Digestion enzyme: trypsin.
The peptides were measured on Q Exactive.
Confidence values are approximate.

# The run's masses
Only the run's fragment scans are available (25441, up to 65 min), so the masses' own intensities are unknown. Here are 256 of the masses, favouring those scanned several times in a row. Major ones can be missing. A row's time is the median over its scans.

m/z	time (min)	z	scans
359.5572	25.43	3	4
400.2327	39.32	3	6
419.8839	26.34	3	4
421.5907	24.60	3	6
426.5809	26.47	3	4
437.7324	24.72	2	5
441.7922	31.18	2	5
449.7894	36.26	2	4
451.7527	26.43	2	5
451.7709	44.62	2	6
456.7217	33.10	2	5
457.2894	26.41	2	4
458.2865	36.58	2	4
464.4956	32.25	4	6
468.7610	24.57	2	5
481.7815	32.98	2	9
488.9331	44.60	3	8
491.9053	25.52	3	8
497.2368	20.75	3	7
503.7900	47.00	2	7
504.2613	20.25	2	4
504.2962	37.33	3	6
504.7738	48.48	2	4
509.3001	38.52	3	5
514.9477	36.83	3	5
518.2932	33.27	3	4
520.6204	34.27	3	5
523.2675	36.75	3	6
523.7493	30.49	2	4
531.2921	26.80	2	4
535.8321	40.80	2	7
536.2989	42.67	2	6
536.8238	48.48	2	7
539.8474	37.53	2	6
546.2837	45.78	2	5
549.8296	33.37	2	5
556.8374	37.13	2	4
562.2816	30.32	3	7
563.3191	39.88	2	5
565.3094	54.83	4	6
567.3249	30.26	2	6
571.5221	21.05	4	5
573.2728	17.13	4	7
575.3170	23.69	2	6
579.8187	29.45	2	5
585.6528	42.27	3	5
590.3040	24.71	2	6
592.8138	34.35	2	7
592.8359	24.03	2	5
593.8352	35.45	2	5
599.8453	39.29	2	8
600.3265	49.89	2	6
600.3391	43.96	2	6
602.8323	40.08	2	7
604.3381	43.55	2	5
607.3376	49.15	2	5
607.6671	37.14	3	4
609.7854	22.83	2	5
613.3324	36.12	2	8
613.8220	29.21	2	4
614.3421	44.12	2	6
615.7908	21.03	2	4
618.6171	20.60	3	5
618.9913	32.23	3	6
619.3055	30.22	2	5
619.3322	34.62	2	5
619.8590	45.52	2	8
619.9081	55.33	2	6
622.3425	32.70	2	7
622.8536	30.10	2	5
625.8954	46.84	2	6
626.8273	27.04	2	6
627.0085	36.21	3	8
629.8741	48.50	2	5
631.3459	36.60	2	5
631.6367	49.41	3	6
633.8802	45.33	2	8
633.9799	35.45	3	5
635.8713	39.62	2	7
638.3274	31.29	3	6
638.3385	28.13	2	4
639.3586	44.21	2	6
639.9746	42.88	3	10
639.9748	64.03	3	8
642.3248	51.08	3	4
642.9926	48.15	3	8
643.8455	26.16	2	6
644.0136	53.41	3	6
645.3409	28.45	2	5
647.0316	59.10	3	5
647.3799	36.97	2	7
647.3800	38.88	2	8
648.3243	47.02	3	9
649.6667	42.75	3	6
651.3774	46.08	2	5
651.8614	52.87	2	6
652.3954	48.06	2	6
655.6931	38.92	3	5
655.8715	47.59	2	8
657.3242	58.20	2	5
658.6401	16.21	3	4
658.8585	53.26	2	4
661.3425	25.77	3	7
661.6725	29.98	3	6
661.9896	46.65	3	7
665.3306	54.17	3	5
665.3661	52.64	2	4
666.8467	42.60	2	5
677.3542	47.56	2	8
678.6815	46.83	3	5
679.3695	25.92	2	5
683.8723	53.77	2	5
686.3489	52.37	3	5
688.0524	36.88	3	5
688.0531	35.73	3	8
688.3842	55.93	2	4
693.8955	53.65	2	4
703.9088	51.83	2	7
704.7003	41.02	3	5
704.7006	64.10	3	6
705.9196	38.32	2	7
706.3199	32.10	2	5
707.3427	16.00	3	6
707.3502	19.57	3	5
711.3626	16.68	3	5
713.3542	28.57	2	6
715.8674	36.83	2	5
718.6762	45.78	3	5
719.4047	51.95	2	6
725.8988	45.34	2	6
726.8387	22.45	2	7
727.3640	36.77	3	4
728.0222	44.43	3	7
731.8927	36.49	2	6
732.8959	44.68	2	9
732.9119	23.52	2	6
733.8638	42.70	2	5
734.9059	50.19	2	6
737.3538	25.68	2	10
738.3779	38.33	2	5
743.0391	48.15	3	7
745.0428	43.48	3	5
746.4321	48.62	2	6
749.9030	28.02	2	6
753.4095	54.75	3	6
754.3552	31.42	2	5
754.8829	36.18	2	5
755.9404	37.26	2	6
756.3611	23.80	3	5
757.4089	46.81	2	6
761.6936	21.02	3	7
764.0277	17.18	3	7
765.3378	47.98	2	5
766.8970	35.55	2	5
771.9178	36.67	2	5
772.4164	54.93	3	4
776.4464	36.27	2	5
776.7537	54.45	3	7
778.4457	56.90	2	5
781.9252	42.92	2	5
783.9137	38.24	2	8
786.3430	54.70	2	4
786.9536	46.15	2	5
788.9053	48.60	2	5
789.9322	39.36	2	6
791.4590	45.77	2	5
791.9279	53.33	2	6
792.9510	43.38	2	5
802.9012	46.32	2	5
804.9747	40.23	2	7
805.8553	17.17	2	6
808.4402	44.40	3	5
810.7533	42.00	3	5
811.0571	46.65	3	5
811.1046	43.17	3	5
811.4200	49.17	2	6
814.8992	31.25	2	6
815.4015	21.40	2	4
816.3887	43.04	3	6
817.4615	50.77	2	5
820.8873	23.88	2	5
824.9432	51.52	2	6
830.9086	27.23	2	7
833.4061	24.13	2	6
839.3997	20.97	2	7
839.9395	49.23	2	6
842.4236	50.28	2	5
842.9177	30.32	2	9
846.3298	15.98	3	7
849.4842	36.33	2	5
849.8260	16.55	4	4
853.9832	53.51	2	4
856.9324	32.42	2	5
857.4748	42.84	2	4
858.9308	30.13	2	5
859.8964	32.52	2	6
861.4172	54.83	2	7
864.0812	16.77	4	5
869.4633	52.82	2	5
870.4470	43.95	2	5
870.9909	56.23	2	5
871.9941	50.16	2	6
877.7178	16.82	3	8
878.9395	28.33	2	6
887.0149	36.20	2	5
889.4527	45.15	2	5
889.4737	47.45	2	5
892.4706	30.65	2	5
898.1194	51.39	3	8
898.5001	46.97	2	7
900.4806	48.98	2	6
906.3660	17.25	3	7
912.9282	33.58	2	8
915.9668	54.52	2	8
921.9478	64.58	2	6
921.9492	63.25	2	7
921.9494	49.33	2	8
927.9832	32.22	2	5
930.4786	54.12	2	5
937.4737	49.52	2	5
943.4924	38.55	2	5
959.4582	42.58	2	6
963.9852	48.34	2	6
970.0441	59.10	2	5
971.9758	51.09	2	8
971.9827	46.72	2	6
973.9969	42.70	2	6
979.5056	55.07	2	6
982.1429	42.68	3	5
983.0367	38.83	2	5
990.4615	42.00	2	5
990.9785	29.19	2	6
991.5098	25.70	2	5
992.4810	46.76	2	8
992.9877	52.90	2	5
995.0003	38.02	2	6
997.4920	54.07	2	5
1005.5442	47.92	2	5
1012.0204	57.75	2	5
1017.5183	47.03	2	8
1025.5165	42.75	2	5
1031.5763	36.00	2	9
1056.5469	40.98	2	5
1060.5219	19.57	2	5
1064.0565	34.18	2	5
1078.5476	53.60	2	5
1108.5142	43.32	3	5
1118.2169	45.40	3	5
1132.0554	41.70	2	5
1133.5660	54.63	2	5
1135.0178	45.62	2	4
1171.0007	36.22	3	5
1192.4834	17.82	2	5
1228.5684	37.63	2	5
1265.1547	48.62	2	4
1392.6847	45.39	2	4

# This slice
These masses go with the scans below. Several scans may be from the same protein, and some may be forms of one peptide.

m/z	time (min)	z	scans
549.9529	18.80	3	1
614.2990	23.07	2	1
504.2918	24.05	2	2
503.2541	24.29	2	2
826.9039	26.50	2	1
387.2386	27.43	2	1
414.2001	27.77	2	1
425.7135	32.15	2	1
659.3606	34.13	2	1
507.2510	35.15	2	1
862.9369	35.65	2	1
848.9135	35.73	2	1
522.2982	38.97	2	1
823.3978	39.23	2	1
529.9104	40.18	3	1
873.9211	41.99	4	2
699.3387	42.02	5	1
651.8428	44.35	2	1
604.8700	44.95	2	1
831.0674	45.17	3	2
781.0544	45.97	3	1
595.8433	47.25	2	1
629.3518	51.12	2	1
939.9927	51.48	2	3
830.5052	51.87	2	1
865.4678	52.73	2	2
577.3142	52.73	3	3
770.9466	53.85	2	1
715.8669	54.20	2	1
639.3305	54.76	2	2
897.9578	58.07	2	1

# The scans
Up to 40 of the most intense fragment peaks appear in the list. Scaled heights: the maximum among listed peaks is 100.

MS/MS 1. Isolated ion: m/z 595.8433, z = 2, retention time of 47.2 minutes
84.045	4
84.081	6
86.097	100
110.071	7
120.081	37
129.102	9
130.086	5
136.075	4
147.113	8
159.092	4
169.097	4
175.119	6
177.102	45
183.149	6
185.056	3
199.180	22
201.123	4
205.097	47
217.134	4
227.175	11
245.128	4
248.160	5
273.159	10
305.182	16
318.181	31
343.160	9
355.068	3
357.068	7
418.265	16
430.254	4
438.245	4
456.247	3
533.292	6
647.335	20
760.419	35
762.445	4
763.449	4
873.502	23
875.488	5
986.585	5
Fragment assignments:
y1 +K 147.11
y2 +T 248.16
y3 +G 305.18
y4 +L 418.27
y5 +D 533.29
y6 +N 647.34
y7 +L 760.42
y8 +L 873.50
y9 +L 986.59
b2 +GF 205.10
b3 +L 318.18
y1-H2O 129.10
y1-NH3 130.09
a2 177.10
internal LL-CO 199.18
internal LL 227.18
internal LND 343.16
internal LLND 456.25
imm K-NH3 84.08
imm L/I 86.10
imm F 120.08
Candidate sequences:
* GFLLLNDLGTK, 99%

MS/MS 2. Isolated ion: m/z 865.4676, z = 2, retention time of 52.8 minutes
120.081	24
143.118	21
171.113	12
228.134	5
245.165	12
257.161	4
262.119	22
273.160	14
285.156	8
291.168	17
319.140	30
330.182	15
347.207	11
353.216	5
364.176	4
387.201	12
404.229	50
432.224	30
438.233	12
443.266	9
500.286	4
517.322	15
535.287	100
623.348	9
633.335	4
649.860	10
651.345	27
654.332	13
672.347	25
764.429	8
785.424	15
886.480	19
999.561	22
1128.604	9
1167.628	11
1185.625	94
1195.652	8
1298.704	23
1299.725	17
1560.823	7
Fragment assignments:
y3 +GSK 291.17
y4 +F 438.23
y5 +P 535.29
y6 +H 672.35
y7 +L 785.42
y8 +T 886.48
y9 +L 999.56
y9^2+ 500.29
y10 +E 1128.60
y11 +G 1185.63
y12 +I 1298.70
y12^2+ 649.86
b2 +GI 171.11
b3 +G 228.13
b4 +G 285.16
b5 +F 432.22
b12 1195.65
y3-H2O 273.16
y6-H2O 654.33
y11-H2O 1167.63
a2 143.12
a4 257.16
a5 404.23
internal GGF 262.12
imm F 120.08
Candidate sequences:
* GIGGFIGELTLHPFGSK, 99%

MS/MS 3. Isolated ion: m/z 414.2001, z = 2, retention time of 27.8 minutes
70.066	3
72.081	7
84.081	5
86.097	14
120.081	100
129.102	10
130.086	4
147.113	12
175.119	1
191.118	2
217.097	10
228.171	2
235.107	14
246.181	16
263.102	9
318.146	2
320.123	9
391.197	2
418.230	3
Fragment assignments:
y1 +K 147.11
y2 +V 246.18
y4 +GD 418.23
b2 +FD 263.10
y1-H2O 129.10
y1-NH3 130.09
y2-H2O 228.17
a2 235.11
internal DFG 320.12
imm V 72.08
imm K-NH3 84.08
imm F 120.08
Candidate sequences:
* FDFGDVK, 98%

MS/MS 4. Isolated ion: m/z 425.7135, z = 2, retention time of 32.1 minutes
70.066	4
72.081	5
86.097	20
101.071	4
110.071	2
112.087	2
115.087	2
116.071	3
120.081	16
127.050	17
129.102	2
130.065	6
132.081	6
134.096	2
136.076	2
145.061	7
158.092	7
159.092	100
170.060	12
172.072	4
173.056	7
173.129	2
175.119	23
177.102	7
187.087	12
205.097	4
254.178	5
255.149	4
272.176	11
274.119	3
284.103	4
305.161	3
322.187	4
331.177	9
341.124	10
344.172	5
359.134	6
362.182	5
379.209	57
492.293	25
Fragment assignments:
y1 +R 175.12
y2 +F 322.19
y3 +G 379.21
y4 +I 492.29
b2 +GD 173.06
b3 +W 359.13
y1-NH3 158.09
y2-NH3 305.16
y3-NH3 362.18
y5-NH3^2+ 331.18
b3-H2O 341.12
a2 145.06
internal GF-CO 177.10
internal GF 205.10
imm L/I 86.10
imm R-NH3 112.09
imm F 120.08
imm W 159.09
Candidate sequences:
* GDWIGFR, 98%

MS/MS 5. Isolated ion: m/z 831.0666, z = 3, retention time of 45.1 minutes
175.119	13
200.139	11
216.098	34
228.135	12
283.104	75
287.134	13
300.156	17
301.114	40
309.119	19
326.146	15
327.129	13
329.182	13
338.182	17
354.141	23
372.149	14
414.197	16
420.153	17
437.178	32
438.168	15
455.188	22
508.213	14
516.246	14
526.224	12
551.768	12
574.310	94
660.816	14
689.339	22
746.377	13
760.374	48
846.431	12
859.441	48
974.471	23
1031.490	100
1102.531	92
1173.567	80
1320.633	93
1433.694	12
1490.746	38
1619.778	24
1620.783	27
Fragment assignments:
y1 +R 175.12
y2 +Y 338.18
y4 +HV 574.31
y5 +D 689.34
y6 +A 760.37
y7 +V 859.44
y8 +D 974.47
y9 +G 1031.49
y9^2+ 516.25
y10 +A 1102.53
y10^2+ 551.77
y11 +A 1173.57
y12 +F 1320.63
y12^2+ 660.82
y14 +GI 1490.75
y15 +E 1619.78
b3 +EGN 301.11
b4 +A 372.15
b3-H2O 283.10
b4-H2O 354.14
b5-H2O 455.19
b6-H2O 526.22
internal NI-CO 200.14
internal TN 216.10
internal NI 228.14
internal NAT 287.13
internal IEG 300.16
internal TNI 329.18
internal NIEG 414.20
y15 M+1 1620.78
Candidate sequences:
* EGNATATNIEGIFAAGDVADHVYR, 99%

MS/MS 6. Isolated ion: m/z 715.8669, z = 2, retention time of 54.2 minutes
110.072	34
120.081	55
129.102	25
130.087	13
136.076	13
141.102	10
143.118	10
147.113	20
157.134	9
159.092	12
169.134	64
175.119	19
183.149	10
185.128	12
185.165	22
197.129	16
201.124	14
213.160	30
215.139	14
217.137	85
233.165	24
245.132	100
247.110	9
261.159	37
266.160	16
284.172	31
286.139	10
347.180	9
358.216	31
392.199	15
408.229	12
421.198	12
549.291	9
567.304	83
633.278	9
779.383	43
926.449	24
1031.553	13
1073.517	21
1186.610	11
Fragment assignments:
y1 +K 147.11
y2 +H 284.17
y4 +PW 567.30
y6 +PD 779.38
y7 +F 926.45
y8 +F 1073.52
y9 +L 1186.61
b2 +LM 245.13
b3 +L 358.22
y1-H2O 129.10
y1-NH3 130.09
y2-H2O 266.16
y4-H2O 549.29
a2 217.14
internal LF-CO 233.17
internal LF 261.16
internal MLF 392.20
internal LFF 408.23
internal PWH 421.20
internal PDPWH 633.28
imm H 110.07
imm F 120.08
imm W 159.09
Candidate sequences:
* LMLFFPDPWHK, 99%

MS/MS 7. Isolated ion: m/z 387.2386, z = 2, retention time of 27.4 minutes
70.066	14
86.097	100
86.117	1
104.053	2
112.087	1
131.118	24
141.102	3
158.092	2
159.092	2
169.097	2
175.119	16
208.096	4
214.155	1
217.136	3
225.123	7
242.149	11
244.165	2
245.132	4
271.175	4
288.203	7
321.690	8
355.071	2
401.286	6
Fragment assignments:
y1 +R 175.12
y2 +L 288.20
y3 +L 401.29
b3 +ALG 242.15
y1-NH3 158.09
y2-NH3 271.18
a3 214.16
internal ML-CO 217.14
internal ML 245.13
imm L/I 86.10
imm M 104.05
imm R-NH3 112.09
Candidate sequences:
* ALGMLLR, 25%
* MIGALLR, 20%
The fragments do not clearly separate these candidates.

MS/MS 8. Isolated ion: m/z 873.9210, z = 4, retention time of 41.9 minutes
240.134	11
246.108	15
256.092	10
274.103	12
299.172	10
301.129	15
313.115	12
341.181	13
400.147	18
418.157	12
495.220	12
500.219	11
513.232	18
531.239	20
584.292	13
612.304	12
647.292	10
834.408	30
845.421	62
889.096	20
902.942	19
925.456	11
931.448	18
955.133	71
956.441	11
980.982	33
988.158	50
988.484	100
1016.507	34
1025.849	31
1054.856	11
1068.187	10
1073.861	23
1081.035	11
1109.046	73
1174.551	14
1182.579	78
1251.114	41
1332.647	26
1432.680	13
Fragment assignments:
y5 584.29
y15^2+ 845.42
y16^2+ +D 902.94
y18^2+ +GV 980.98
y19^2+ +A 1016.51
y21^2+ +GQ 1109.05
y22^2+ +F 1182.58
y23^2+ +H 1251.11
y23^3+ 834.41
y24^2+ +Y 1332.65
y25^3+ +Q 931.45
y26^3+ +A 955.13
y27^3+ +V 988.16
y28^3+ +L 1025.85
y29^3+ +S 1054.86
y30^3+ +G 1073.86
b3 +GDT 274.10
b5 +GS 418.16
b6 +L 531.24
y9-H2O 956.44
b3-H2O 256.09
b4-H2O 313.12
b5-H2O 400.15
b6-H2O 513.23
b7-H2O 612.30
a3 246.11
internal VAQ 299.17
internal YH 301.13
y27^3+ M+1 988.48
Candidate sequences:
* GDTGSLVAQYHFGQAGVDSLRPYVEGGFGHQSR, 90%

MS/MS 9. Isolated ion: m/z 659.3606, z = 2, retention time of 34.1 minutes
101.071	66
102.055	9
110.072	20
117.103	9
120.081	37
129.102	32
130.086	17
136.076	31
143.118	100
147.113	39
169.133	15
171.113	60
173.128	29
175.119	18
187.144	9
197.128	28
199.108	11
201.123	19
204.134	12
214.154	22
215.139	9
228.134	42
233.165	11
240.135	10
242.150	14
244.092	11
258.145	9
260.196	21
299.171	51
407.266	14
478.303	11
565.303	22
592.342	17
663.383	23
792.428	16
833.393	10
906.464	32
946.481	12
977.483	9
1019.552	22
Fragment assignments:
y1 +K 147.11
y2 +L 260.20
y3 +F 407.27
y4 +A 478.30
y5 +N 592.34
y6 +A 663.38
y7 +E 792.43
y8 +N 906.46
y9 +L 1019.55
b2 +AV 171.11
b3 +Q 299.17
y1-H2O 129.10
y1-NH3 130.09
y10-H2O^2+ 565.30
a2 143.12
internal QL-CO 214.15
internal VQ 228.13
internal QL 242.15
internal NE 244.09
imm Q 101.07
imm E 102.06
imm F 120.08
Candidate sequences:
* AVQLNEANAFLK, 99%

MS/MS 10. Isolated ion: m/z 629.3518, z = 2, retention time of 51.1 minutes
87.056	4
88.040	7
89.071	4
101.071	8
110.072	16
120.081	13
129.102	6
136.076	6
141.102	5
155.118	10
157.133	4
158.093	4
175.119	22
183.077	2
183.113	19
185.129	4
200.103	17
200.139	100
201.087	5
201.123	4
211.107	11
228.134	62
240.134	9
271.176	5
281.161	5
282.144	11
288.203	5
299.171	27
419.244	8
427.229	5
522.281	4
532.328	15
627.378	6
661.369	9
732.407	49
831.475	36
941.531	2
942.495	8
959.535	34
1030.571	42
Fragment assignments:
y1 +R 175.12
y2 +I 288.20
y3 +M 419.24
y4 +L 532.33
y5 +E 661.37
y6 +A 732.41
y7 +V 831.48
y8 +Q 959.54
y9 +A 1030.57
b2 +NL 228.13
b3 +A 299.17
b4 +Q 427.23
y1-NH3 158.09
y8-H2O 941.53
b2-NH3 211.11
b3-H2O 281.16
b3-NH3 282.14
a1 87.06
a2 200.14
a3 271.18
internal LA-CO 157.13
internal AE-H2O 183.08
internal LA 185.13
internal AQ 200.10
internal AE 201.09
imm Q 101.07
Candidate sequences:
* NLAQVAELMIR, 99%

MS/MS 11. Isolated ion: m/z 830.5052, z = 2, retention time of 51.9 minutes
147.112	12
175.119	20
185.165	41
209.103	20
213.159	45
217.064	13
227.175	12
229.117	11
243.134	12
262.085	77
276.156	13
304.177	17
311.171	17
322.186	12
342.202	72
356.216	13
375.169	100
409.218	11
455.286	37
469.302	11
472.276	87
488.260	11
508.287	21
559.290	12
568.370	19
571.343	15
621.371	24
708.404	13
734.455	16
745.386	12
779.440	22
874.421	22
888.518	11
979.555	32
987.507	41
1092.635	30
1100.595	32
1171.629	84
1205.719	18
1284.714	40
Fragment assignments:
y1 +K 147.11
y2 +E 276.16
y4 +PV 472.28
y5 +V 571.34
y6 +H 708.40
y7 +A 779.44
y9 +SI 979.56
y10 +L 1092.64
y11 +L 1205.72
b2 +IV 213.16
b3 +E 342.20
b4 +L 455.29
b5 +L 568.37
a2 185.17
internal AH 209.10
internal LL 227.18
internal VE 229.12
internal EL 243.13
internal IAH 322.19
internal ELL 356.22
internal SIAH 409.22
internal ELLL 469.30
Candidate sequences:
* IVELLLSIAHVPVEK, 99%

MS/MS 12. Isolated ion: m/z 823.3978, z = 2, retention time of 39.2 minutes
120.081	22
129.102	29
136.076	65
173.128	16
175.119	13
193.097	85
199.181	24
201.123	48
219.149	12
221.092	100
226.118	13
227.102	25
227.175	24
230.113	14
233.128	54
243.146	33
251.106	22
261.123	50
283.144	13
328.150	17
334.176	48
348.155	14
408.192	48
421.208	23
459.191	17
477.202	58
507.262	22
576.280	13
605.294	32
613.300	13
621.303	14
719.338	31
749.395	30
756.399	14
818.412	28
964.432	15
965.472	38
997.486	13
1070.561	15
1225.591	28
Fragment assignments:
y2 +TM 251.11
y4 +PE 477.20
y5 +K 605.29
y6 +N 719.34
y7 +V 818.41
y8 +F 965.47
y10 +PY 1225.59
y10^2+ 613.30
b2 +GY 221.09
b3 +L 334.18
b4 +S 421.21
y4-H2O 459.19
a2 193.10
internal LS-CO 173.13
internal LS 201.12
internal PE 227.10
internal PY-CO 233.13
internal NK 243.15
internal PY 261.12
internal PET 328.15
internal SPY 348.16
internal PYF 408.19
internal PYFV 507.26
internal PYFVN 621.30
internal PYFVNK 749.40
imm F 120.08
imm Y 136.08
Candidate sequences:
* GYLSPYFVNKPETM, 99%

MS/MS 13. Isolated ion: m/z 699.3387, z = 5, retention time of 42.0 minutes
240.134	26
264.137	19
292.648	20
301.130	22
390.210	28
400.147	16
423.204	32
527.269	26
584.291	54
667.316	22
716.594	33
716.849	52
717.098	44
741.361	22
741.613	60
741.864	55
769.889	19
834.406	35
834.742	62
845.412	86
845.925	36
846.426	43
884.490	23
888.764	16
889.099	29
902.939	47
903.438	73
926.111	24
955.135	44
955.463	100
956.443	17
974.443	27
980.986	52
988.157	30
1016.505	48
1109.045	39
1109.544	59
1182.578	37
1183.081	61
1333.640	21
The same neutral mass as scan 8, in a different charge state and at about the same time. Recurring here: that scan's y16^2+, y18^2+, y19^2+, y21^2+, y22^2+, y23^3+, y26^3+ and y27^3+.
Fragment assignments:
y3 +QSR 390.21
y4 +H 527.27
y4^2+ 264.14
y5 +G 584.29
y5^2+ 292.65
y8 +GGF 845.41
y8^2+ 423.20
y9 +E 974.44
y16^2+ 902.94
y18^2+ +GV 980.99
y19^2+ +A 1016.51
y21^2+ +GQ 1109.05
y22^2+ +F 1182.58
y23^3+ +H 834.41
y24^3+ +Y 888.76
y26^3+ +AQ 955.14
y27^3+ +V 988.16
b13^2+ 667.32
y9-H2O 956.44
b5-H2O 400.15
internal YH 301.13
y23^3+ M+1 834.74
y24^3+ M+1 889.10
y16^2+ M+1 903.44
y26^3+ M+1 955.46
y21^2+ M+1 1109.54
y22^2+ M+1 1183.08
Candidate sequences:
* GDTGSLVAQYHFGQAGVDSLRPYVEGGFGHQSR, 90%

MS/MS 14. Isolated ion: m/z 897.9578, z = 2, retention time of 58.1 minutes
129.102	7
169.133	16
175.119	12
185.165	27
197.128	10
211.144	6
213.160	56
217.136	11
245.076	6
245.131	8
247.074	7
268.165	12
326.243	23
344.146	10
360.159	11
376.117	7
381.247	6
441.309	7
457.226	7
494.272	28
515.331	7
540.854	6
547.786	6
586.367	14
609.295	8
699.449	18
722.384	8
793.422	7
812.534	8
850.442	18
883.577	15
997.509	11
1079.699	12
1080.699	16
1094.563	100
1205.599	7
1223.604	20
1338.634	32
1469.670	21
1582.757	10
Fragment assignments:
y1 +R 175.12
y4 +AFT 494.27
y5 +D 609.30
y6 +L 722.38
y7 +A 793.42
y8 +G 850.44
y9 +F 997.51
y10 +P 1094.56
y10^2+ 547.79
y11 +E 1223.60
y12 +D 1338.63
y13 +M 1469.67
y14 +L 1582.76
b2 +VL 213.16
b3 +L 326.24
y11-H2O 1205.60
a2 185.17
internal LM-CO 217.14
internal DE 245.08
internal LM 245.13
internal MD 247.07
internal LMD 360.16
internal MDE 376.12
Candidate sequences:
* VLLMDEPFGALDAFTR, 99%

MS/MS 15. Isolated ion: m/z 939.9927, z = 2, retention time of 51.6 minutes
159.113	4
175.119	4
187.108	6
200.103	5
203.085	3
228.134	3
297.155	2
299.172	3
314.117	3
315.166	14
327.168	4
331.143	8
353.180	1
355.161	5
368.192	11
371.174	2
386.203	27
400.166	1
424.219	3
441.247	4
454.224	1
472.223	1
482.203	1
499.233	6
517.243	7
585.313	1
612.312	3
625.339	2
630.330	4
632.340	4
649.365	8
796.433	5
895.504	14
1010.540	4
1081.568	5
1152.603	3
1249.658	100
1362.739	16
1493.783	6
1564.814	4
Fragment assignments:
y1 +R 175.12
y5 649.37
y6 +F 796.43
y7 +V 895.50
y8 +D 1010.54
y9 +A 1081.57
y10 +A 1152.60
y11 +P 1249.66
y11^2+ 625.34
y12 +L 1362.74
y13 +M 1493.78
y14 +A 1564.81
b2 +SV 187.11
b3 +Q 315.17
b4 +A 386.20
b5 +M 517.24
b6 +L 630.33
y5-NH3 632.34
b3-H2O 297.16
b4-H2O 368.19
b5-H2O 499.23
b6-H2O 612.31
a2 159.11
internal QA 200.10
internal AM 203.09
internal VQ 228.13
internal VQA 299.17
internal QAM 331.14
internal PAAD 355.16
Candidate sequences:
* SVQAMLPAADVFPYTIR, 99%

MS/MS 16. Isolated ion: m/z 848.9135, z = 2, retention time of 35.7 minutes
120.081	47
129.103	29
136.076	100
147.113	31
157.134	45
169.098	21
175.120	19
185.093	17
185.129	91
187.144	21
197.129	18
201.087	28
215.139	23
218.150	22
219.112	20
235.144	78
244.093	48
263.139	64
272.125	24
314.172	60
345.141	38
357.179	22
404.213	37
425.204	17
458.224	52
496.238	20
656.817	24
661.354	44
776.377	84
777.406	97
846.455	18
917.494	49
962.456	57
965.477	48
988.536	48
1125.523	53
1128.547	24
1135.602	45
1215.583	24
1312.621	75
Fragment assignments:
y1 +K 147.11
y3 +YD 425.20
y4 +A 496.24
y7 +PAL 777.41
y9 +GM 965.48
y10 +Y 1128.55
y11 +S 1215.58
y12 +P 1312.62
y12^2+ 656.82
b2 +LA 185.13
b3 +E 314.17
y1-H2O 129.10
a2 157.13
internal AEA 272.13
imm Y 136.08
Candidate sequences:
* LAEAPSYGMPALAYDK, 99%

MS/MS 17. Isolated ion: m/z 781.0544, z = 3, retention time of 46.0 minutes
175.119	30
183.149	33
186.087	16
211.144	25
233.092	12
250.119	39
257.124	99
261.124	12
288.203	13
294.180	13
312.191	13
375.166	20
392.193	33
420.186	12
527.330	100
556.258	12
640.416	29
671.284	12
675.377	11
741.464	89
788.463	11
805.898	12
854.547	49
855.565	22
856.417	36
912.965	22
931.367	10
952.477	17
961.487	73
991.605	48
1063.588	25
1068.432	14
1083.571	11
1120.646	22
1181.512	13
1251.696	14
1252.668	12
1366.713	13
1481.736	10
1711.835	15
Fragment assignments:
y1 +R 175.12
y2 +L 288.20
y5 +PAA 527.33
y6 +L 640.42
y7 +T 741.46
y8 +L 854.55
y9 +H 991.61
y10 +E 1120.65
y11 +M 1251.70
y12 +D 1366.71
y13 +D 1481.74
y14^2+ +E 805.90
y15 +T 1711.84
y15^2+ 856.42
y16^2+ +L 912.97
y17^2+ +P 961.49
b3 +AAN 257.12
b4 +Y 420.19
y17-H2O^2+ 952.48
a4 392.19
internal PL-CO 183.15
internal AN 186.09
internal PL 211.14
internal YP 261.12
internal PLT-H2O 294.18
internal PLT 312.19
internal NYP 375.17
internal PLTED 556.26
internal PLTEDD 671.28
Candidate sequences:
* AANYPLTEDDMEHLTLPAALR, 99%

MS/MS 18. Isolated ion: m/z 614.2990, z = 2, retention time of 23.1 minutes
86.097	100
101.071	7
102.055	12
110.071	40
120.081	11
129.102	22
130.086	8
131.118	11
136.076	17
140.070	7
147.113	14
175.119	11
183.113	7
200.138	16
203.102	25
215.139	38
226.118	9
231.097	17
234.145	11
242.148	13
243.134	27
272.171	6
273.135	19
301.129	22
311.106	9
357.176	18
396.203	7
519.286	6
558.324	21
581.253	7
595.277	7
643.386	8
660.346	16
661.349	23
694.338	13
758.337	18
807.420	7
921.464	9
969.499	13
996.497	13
Fragment assignments:
y1 +K 147.11
y2 +S 234.15
y5 +M[+15.9949]VD 595.28
y6 +Y 758.34
b2 +LE 243.13
b3 +N 357.18
y1-H2O 129.10
y1-NH3 130.09
y6-CH4SO 694.34
y7-CH4SO 807.42
y8-CH4SO 921.46
a2 215.14
imm L/I 86.10
imm E 102.06
imm Y 136.08
Candidate sequences:
* LENIYM[+15.9949]VDSK, 99%

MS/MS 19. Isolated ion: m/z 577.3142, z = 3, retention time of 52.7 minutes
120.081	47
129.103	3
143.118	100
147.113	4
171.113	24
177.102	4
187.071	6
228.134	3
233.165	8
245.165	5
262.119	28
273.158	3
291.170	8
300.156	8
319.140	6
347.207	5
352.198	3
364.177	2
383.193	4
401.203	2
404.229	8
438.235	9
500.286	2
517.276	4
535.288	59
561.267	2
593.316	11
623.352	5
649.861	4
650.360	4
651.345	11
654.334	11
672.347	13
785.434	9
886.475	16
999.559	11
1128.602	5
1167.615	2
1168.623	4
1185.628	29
Same neutral mass as scan 2, in a different charge state and at about the same time. Shared peaks include that scan's y6, y7, y8, y9, y9^2+, y10, y11 and y12^2+.
Fragment assignments:
y1 +K 147.11
y3 +GS 291.17
y4 +F 438.24
y5 +P 535.29
y6 +H 672.35
y7 +L 785.43
y8 +T 886.48
y9 +L 999.56
y9^2+ 500.29
y10 +E 1128.60
y11 +G 1185.63
y11^2+ 593.32
y12^2+ +I 649.86
b2 +GI 171.11
b3 +G 228.13
y1-H2O 129.10
y3-H2O 273.16
y5-H2O 517.28
y6-H2O 654.33
y11-H2O 1167.62
a2 143.12
internal GE 187.07
internal GGF 262.12
internal IGE 300.16
internal TLH 352.20
internal GELT 401.20
imm F 120.08
y12^2+ M+1 650.36
Candidate sequences:
* GIGGFIGELTLHPFGSK, 99%

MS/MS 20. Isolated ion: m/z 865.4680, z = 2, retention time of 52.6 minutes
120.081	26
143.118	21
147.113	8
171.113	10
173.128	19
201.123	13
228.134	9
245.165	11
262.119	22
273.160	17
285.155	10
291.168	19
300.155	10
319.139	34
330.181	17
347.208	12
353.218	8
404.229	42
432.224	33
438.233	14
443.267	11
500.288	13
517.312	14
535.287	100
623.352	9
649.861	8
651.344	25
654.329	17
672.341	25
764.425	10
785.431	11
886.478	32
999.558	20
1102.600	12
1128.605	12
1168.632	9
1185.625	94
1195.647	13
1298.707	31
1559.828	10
The same neutral mass as scan 19, at another charge and at about the same time. Recurring here: that scan's y6, y7, y8, y9, y9^2+, y10, y11 and y12^2+.
Fragment assignments:
y1 +K 147.11
y3 +GS 291.17
y4 +F 438.23
y5 +P 535.29
y6 +H 672.34
y7 +L 785.43
y8 +T 886.48
y9 +L 999.56
y9^2+ 500.29
y10 +E 1128.61
y11 +G 1185.63
y12 +I 1298.71
y12^2+ 649.86
y15 +GGF 1559.83
b2 +GI 171.11
b3 +G 228.13
b4 +G 285.16
b5 +F 432.22
b12 1195.65
y3-H2O 273.16
y6-H2O 654.33
a2 143.12
a5 404.23
internal GGF 262.12
internal IGE 300.16
imm F 120.08
Candidate sequences:
* GIGGFIGELTLHPFGSK, 99%

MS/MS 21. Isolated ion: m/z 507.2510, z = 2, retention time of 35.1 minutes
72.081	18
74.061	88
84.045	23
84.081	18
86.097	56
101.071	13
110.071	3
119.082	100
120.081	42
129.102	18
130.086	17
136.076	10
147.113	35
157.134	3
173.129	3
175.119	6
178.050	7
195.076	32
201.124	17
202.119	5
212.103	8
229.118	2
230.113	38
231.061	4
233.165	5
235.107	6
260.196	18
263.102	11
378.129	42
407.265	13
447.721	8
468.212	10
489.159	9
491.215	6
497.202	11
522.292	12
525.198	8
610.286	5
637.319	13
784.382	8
Fragment assignments:
y1 +K 147.11
y2 +L 260.20
y3 +F 407.27
y4 +D 522.29
y5 +D 637.32
y6 +F 784.38
b2 +TQ 230.11
y1-H2O 129.10
y1-NH3 130.09
y7-H2O^2+ 447.72
b2-H2O 212.10
a1 74.06
a2 202.12
internal DD 231.06
internal FD-CO 235.11
internal FD 263.10
internal FDD 378.13
internal DDFL 491.22
internal FDDF 525.20
imm Q-NH3 84.05
imm K-NH3 84.08
imm L/I 86.10
imm Q 101.07
imm F 120.08
Candidate sequences:
* TQFDDFLK, 99%

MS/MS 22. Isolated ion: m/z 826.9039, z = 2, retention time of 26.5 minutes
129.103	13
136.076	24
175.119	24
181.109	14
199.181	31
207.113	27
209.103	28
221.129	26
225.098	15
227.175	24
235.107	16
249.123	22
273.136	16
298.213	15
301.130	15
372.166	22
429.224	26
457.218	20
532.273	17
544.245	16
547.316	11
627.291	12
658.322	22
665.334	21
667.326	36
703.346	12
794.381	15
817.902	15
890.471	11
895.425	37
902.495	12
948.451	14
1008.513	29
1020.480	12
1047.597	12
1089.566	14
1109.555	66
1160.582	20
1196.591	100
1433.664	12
Fragment assignments:
y1 +R 175.12
y6 665.33
y7 +E 794.38
y8 +T 895.43
y9 +L 1008.51
y10 +T 1109.56
y11 +S 1196.59
y12^2+ +H 667.33
b2 +TF 249.12
b4 +AH 457.22
b5 +S 544.25
y4-H2O 429.22
y12-H2O^2+ 658.32
b6-H2O 627.29
a2 221.13
precursor-H2O^2+ 817.90
internal AH-CO 181.11
internal AH 209.10
internal HS 225.10
Candidate sequences:
* TFAHSTLTEFAANSR, 99%

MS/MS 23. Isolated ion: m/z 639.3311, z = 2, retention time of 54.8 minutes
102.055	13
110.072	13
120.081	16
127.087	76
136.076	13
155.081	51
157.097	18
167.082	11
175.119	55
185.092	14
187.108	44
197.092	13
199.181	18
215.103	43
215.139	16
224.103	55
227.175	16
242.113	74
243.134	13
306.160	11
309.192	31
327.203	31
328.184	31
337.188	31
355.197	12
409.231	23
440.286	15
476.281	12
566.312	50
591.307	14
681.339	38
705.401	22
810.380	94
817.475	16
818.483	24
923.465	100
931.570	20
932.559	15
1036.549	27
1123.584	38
Fragment assignments:
y1 +R 175.12
y2 +M 306.16
y4 +FI 566.31
y5 +D 681.34
y6 +E 810.38
y7 +L 923.47
y8 +L 1036.55
y9 +S 1123.58
b2 +GP 155.08
b3 +S 242.11
b4 +L 355.20
b3-H2O 224.10
b4-H2O 337.19
a2 127.09
a4 327.20
internal PS-CO 157.10
internal PS-H2O 167.08
internal PS 185.09
internal LL-CO 199.18
internal LE-CO 215.14
internal LL 227.18
internal LE 243.13
imm E 102.06
imm F 120.08
Candidate sequences:
* GPSLLEDFIMR, 99%

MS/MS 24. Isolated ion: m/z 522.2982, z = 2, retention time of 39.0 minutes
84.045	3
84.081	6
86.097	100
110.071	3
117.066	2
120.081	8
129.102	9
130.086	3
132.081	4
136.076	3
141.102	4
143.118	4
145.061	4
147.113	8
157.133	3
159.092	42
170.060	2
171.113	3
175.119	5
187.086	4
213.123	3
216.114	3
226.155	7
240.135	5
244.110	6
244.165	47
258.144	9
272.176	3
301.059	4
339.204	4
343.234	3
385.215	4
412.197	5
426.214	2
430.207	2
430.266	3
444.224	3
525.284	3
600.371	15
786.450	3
Fragment assignments:
y1 +K 147.11
y2 +P 244.17
y3 +V 343.23
y4 +S 430.27
y5^2+ +I 272.18
y6 +G 600.37
y7 +W 786.45
b2 +SG 145.06
b3 +L 258.14
b4 +W 444.22
y1-H2O 129.10
y1-NH3 130.09
y2-H2O 226.16
y7-NH3^2+ 385.22
b3-H2O 240.14
b4-H2O 426.21
a2 117.07
internal GL-CO 143.12
internal GL 171.11
internal WG-CO 216.11
internal WG 244.11
imm K-NH3 84.08
imm L/I 86.10
imm W 159.09
Candidate sequences:
* SGLWGISVPK, 99%

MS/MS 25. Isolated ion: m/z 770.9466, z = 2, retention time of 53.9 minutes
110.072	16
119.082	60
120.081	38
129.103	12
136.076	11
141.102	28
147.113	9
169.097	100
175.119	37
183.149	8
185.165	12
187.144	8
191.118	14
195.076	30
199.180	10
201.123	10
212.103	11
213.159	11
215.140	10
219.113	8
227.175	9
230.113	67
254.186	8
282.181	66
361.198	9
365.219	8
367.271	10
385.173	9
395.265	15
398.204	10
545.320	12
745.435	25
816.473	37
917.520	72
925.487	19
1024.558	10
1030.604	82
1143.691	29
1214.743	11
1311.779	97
Fragment assignments:
y1 +R 175.12
y2 +W 361.20
y4 +AL 545.32
y6 +SI 745.44
y7 +A 816.47
y8 +T 917.52
y9 +L 1030.60
y10 +I 1143.69
y12 +PA 1311.78
b2 +TQ 230.11
b4 +PA 398.20
b2-H2O 212.10
internal PA-CO 141.10
internal PA 169.10
internal LT-CO 187.14
internal IL-CO 199.18
internal SI 201.12
internal LT 215.14
internal IL 227.18
internal PAI 282.18
internal PAIL 395.27
Candidate sequences:
* TQPAILTASIALWR, 99%

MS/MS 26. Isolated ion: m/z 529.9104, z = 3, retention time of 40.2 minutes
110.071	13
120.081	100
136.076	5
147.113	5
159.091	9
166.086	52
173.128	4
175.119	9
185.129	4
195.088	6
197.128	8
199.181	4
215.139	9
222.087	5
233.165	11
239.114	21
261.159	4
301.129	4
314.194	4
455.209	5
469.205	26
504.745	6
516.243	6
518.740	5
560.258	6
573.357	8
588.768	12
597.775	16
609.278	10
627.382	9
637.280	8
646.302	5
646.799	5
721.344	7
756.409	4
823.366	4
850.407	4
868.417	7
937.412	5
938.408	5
Fragment assignments:
y1 +F 166.09
b2 +TH 239.11
b5 +NFH 637.28
b6 +W 823.37
b7 +N 937.41
b7^2+ 469.21
b8^2+ +V 518.74
b10^2+ +TG 597.78
b11^2+ +P 646.30
y10-H2O^2+ 609.28
b9-H2O^2+ 560.26
b10-H2O^2+ 588.77
internal WN 301.13
imm H 110.07
imm F 120.08
imm W 159.09
b11^2+ M+1 646.80
b7 M+1 938.41
Candidate sequences:
* THNFHWNVTGPMF, 99%

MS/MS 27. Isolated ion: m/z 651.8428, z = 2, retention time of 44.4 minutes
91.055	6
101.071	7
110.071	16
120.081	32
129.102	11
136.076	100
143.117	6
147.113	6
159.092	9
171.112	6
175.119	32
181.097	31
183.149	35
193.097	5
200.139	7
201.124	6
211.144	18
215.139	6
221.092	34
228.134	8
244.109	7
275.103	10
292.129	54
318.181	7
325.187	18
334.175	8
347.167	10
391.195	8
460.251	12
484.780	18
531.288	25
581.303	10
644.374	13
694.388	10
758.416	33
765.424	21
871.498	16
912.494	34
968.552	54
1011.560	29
Fragment assignments:
y1 +R 175.12
y5 581.30
y6 +L 694.39
y7 +A 765.42
y8 +F 912.49
y9 +V 1011.56
b2 +YQ 292.13
b3 +V 391.20
b2-NH3 275.10
internal QV-CO 200.14
internal LT 215.14
internal QV 228.13
internal VFA 318.18
imm Q 101.07
imm F 120.08
imm Y 136.08
Candidate sequences:
* YQVFALTGFTR, 99%
Probably mixed in: YGLPLNLAIGDR, 2+, precursor 651.37. Ions: b2 221.09, b3 334.18, y3 347.17, y4 460.25, y5 531.29, y6 644.37, y7 758.42, y8 871.50, y9 968.55

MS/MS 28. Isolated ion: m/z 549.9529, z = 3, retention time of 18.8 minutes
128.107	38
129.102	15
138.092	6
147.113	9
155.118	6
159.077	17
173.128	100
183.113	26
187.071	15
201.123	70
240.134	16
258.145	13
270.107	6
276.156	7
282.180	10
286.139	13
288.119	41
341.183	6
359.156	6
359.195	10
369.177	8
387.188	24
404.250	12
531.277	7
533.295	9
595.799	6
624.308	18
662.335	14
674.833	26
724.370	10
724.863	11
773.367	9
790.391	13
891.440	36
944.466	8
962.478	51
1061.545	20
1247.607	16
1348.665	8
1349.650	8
Fragment assignments:
y1 +K 147.11
y2 +E 276.16
y3 +K 404.25
y4 +E 533.30
y5 +E 662.34
y6 +Q 790.39
y7 +T 891.44
y8 +A 962.48
y9 +V 1061.55
y9^2+ 531.28
y10^2+ +E 595.80
y11 +G 1247.61
y11^2+ 624.31
y12 +T 1348.67
y12^2+ 674.83
y13^2+ +V 724.37
b2 +VT 201.12
y1-H2O 129.10
y2-H2O 258.15
y6-NH3 773.37
y6-NH3^2+ 387.19
y8-H2O 944.47
b2-H2O 183.11
b3-H2O 282.18
a2 173.13
internal TG 159.08
internal GE 187.07
internal TGE-H2O 270.11
internal GEV 286.14
internal TGE 288.12
internal TQE 359.16
internal TVTG 359.20
Candidate sequences:
* VTVTGEVATQEEKEK, 99%

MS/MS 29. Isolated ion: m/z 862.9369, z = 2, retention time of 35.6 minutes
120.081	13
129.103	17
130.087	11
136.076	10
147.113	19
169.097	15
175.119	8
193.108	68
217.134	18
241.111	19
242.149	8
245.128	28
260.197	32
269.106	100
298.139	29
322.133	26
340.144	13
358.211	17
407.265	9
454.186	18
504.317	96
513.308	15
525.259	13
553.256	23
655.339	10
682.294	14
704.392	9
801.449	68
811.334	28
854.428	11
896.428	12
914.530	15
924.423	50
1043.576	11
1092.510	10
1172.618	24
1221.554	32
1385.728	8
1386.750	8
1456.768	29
Fragment assignments:
y1 +K 147.11
y2 +L 260.20
y3 +F 407.27
y4 +P 504.32
y6 +AE 704.39
y7 +P 801.45
y8 +L 914.53
y9 +E 1043.58
y10 +E 1172.62
y12 +NV 1385.73
y13 +A 1456.77
b2 +HM 269.11
b3 +A 340.14
b4 +N 454.19
b5 +V 553.26
b6 +E 682.29
b7 +E 811.33
b8 +L 924.42
b10 +PA 1092.51
b11 +E 1221.55
y1-H2O 129.10
y1-NH3 130.09
b3-H2O 322.13
a2 241.11
a5 525.26
a8 896.43
precursor-NH3^2+ 854.43
internal PA 169.10
internal PF-CO 217.13
internal PF 245.13
internal PAE 298.14
internal PFL 358.21
imm F 120.08
Candidate sequences:
* HMANVEELPAEPFLK, 99%

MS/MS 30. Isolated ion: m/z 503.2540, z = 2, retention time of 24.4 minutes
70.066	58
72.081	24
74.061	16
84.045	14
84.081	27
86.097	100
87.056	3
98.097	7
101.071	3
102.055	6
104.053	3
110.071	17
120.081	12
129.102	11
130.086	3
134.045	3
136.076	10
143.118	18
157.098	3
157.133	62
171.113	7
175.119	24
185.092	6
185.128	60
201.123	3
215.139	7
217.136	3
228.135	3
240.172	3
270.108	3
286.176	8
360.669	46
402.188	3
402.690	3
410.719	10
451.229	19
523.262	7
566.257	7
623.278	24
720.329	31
Fragment assignments:
y1 +R 175.12
y3 +FE 451.23
y4 +D 566.26
y5 +G 623.28
y6 +P 720.33
y6^2+ 360.67
b2 +AL 185.13
b3 +T 286.18
y7-H2O^2+ 402.19
a2 157.13
internal LT 215.14
internal PGD 270.11
imm P 70.07
imm T 74.06
imm E-H2O 84.05
imm L/I 86.10
imm E 102.06
imm F 120.08
Candidate sequences:
* ALTPGDFER, 99%

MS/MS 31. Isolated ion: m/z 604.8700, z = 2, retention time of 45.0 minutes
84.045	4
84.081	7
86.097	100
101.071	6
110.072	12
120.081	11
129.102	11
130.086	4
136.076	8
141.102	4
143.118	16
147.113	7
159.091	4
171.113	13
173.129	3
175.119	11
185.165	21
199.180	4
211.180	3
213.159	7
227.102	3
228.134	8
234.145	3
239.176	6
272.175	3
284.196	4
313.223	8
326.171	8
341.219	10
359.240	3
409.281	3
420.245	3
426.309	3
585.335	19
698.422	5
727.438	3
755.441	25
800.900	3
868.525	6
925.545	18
Fragment assignments:
y1 +R 175.12
y3 +AI 359.24
y5 +PE 585.34
y6 +L 698.42
y7 +G 755.44
y8 +L 868.53
y9 +G 925.55
b2 +GI 171.11
b3 +I 284.20
b4 +G 341.22
a2 143.12
a4 313.22
internal PE 227.10
internal GLG 228.13
imm E-H2O 84.05
imm L/I 86.10
Candidate sequences:
* GIIGLGLPEAIR, 99%

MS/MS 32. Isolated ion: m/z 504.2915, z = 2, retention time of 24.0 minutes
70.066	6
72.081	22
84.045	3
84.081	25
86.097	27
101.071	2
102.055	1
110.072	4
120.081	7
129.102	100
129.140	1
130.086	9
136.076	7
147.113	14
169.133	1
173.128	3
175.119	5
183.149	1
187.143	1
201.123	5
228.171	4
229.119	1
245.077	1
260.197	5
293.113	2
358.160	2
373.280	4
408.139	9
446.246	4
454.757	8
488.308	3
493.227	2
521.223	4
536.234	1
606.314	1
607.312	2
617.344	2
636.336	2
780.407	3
Fragment assignments:
y1 +K 147.11
y2 +L 260.20
y3 +L 373.28
y4 +D 488.31
y5 +E 617.34
y6 +Y 780.41
y7^2+ +K 454.76
b2 +VK 228.17
y1-H2O 129.10
y1-NH3 130.09
y7-NH3^2+ 446.25
internal EDL 358.16
internal YED 408.14
internal YEDL 521.22
internal KYED 536.23
imm V 72.08
imm E-H2O 84.05
imm K-NH3 84.08
imm L/I 86.10
imm E 102.06
imm Y 136.08
Candidate sequences:
* VKYEDLLK, 99%

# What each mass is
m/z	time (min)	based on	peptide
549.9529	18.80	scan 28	VTVTGEVATQEEKEK
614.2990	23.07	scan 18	LENIYM[+15.9949]VDSK
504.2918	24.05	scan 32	VKYEDLLK
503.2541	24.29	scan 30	ALTPGDFER
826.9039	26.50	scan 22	TFAHSTLTEFAANSR
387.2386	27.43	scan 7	ALGMLLR (only a guess)
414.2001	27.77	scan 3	FDFGDVK
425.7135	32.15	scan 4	GDWIGFR
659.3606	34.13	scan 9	AVQLNEANAFLK
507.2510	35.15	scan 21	TQFDDFLK
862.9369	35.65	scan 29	HMANVEELPAEPFLK
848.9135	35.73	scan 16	LAEAPSYGMPALAYDK
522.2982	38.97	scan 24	SGLWGISVPK
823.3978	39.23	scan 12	GYLSPYFVNKPETM
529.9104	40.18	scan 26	THNFHWNVTGPMF
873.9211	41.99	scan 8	GDTGSLVAQYHFGQAGVDSLRPYVEGGFGHQSR
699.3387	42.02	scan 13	GDTGSLVAQYHFGQAGVDSLRPYVEGGFGHQSR
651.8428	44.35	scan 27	YQVFALTGFTR
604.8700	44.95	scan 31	GIIGLGLPEAIR
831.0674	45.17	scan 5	EGNATATNIEGIFAAGDVADHVYR
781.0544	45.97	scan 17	AANYPLTEDDMEHLTLPAALR
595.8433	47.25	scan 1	GFLLLNDLGTK
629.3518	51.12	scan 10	NLAQVAELMIR
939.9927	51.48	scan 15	SVQAMLPAADVFPYTIR
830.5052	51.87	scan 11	IVELLLSIAHVPVEK
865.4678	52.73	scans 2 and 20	GIGGFIGELTLHPFGSK
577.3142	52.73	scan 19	GIGGFIGELTLHPFGSK
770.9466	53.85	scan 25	TQPAILTASIALWR
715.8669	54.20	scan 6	LMLFFPDPWHK
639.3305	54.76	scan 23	GPSLLEDFIMR
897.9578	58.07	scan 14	VLLMDEPFGALDAFTR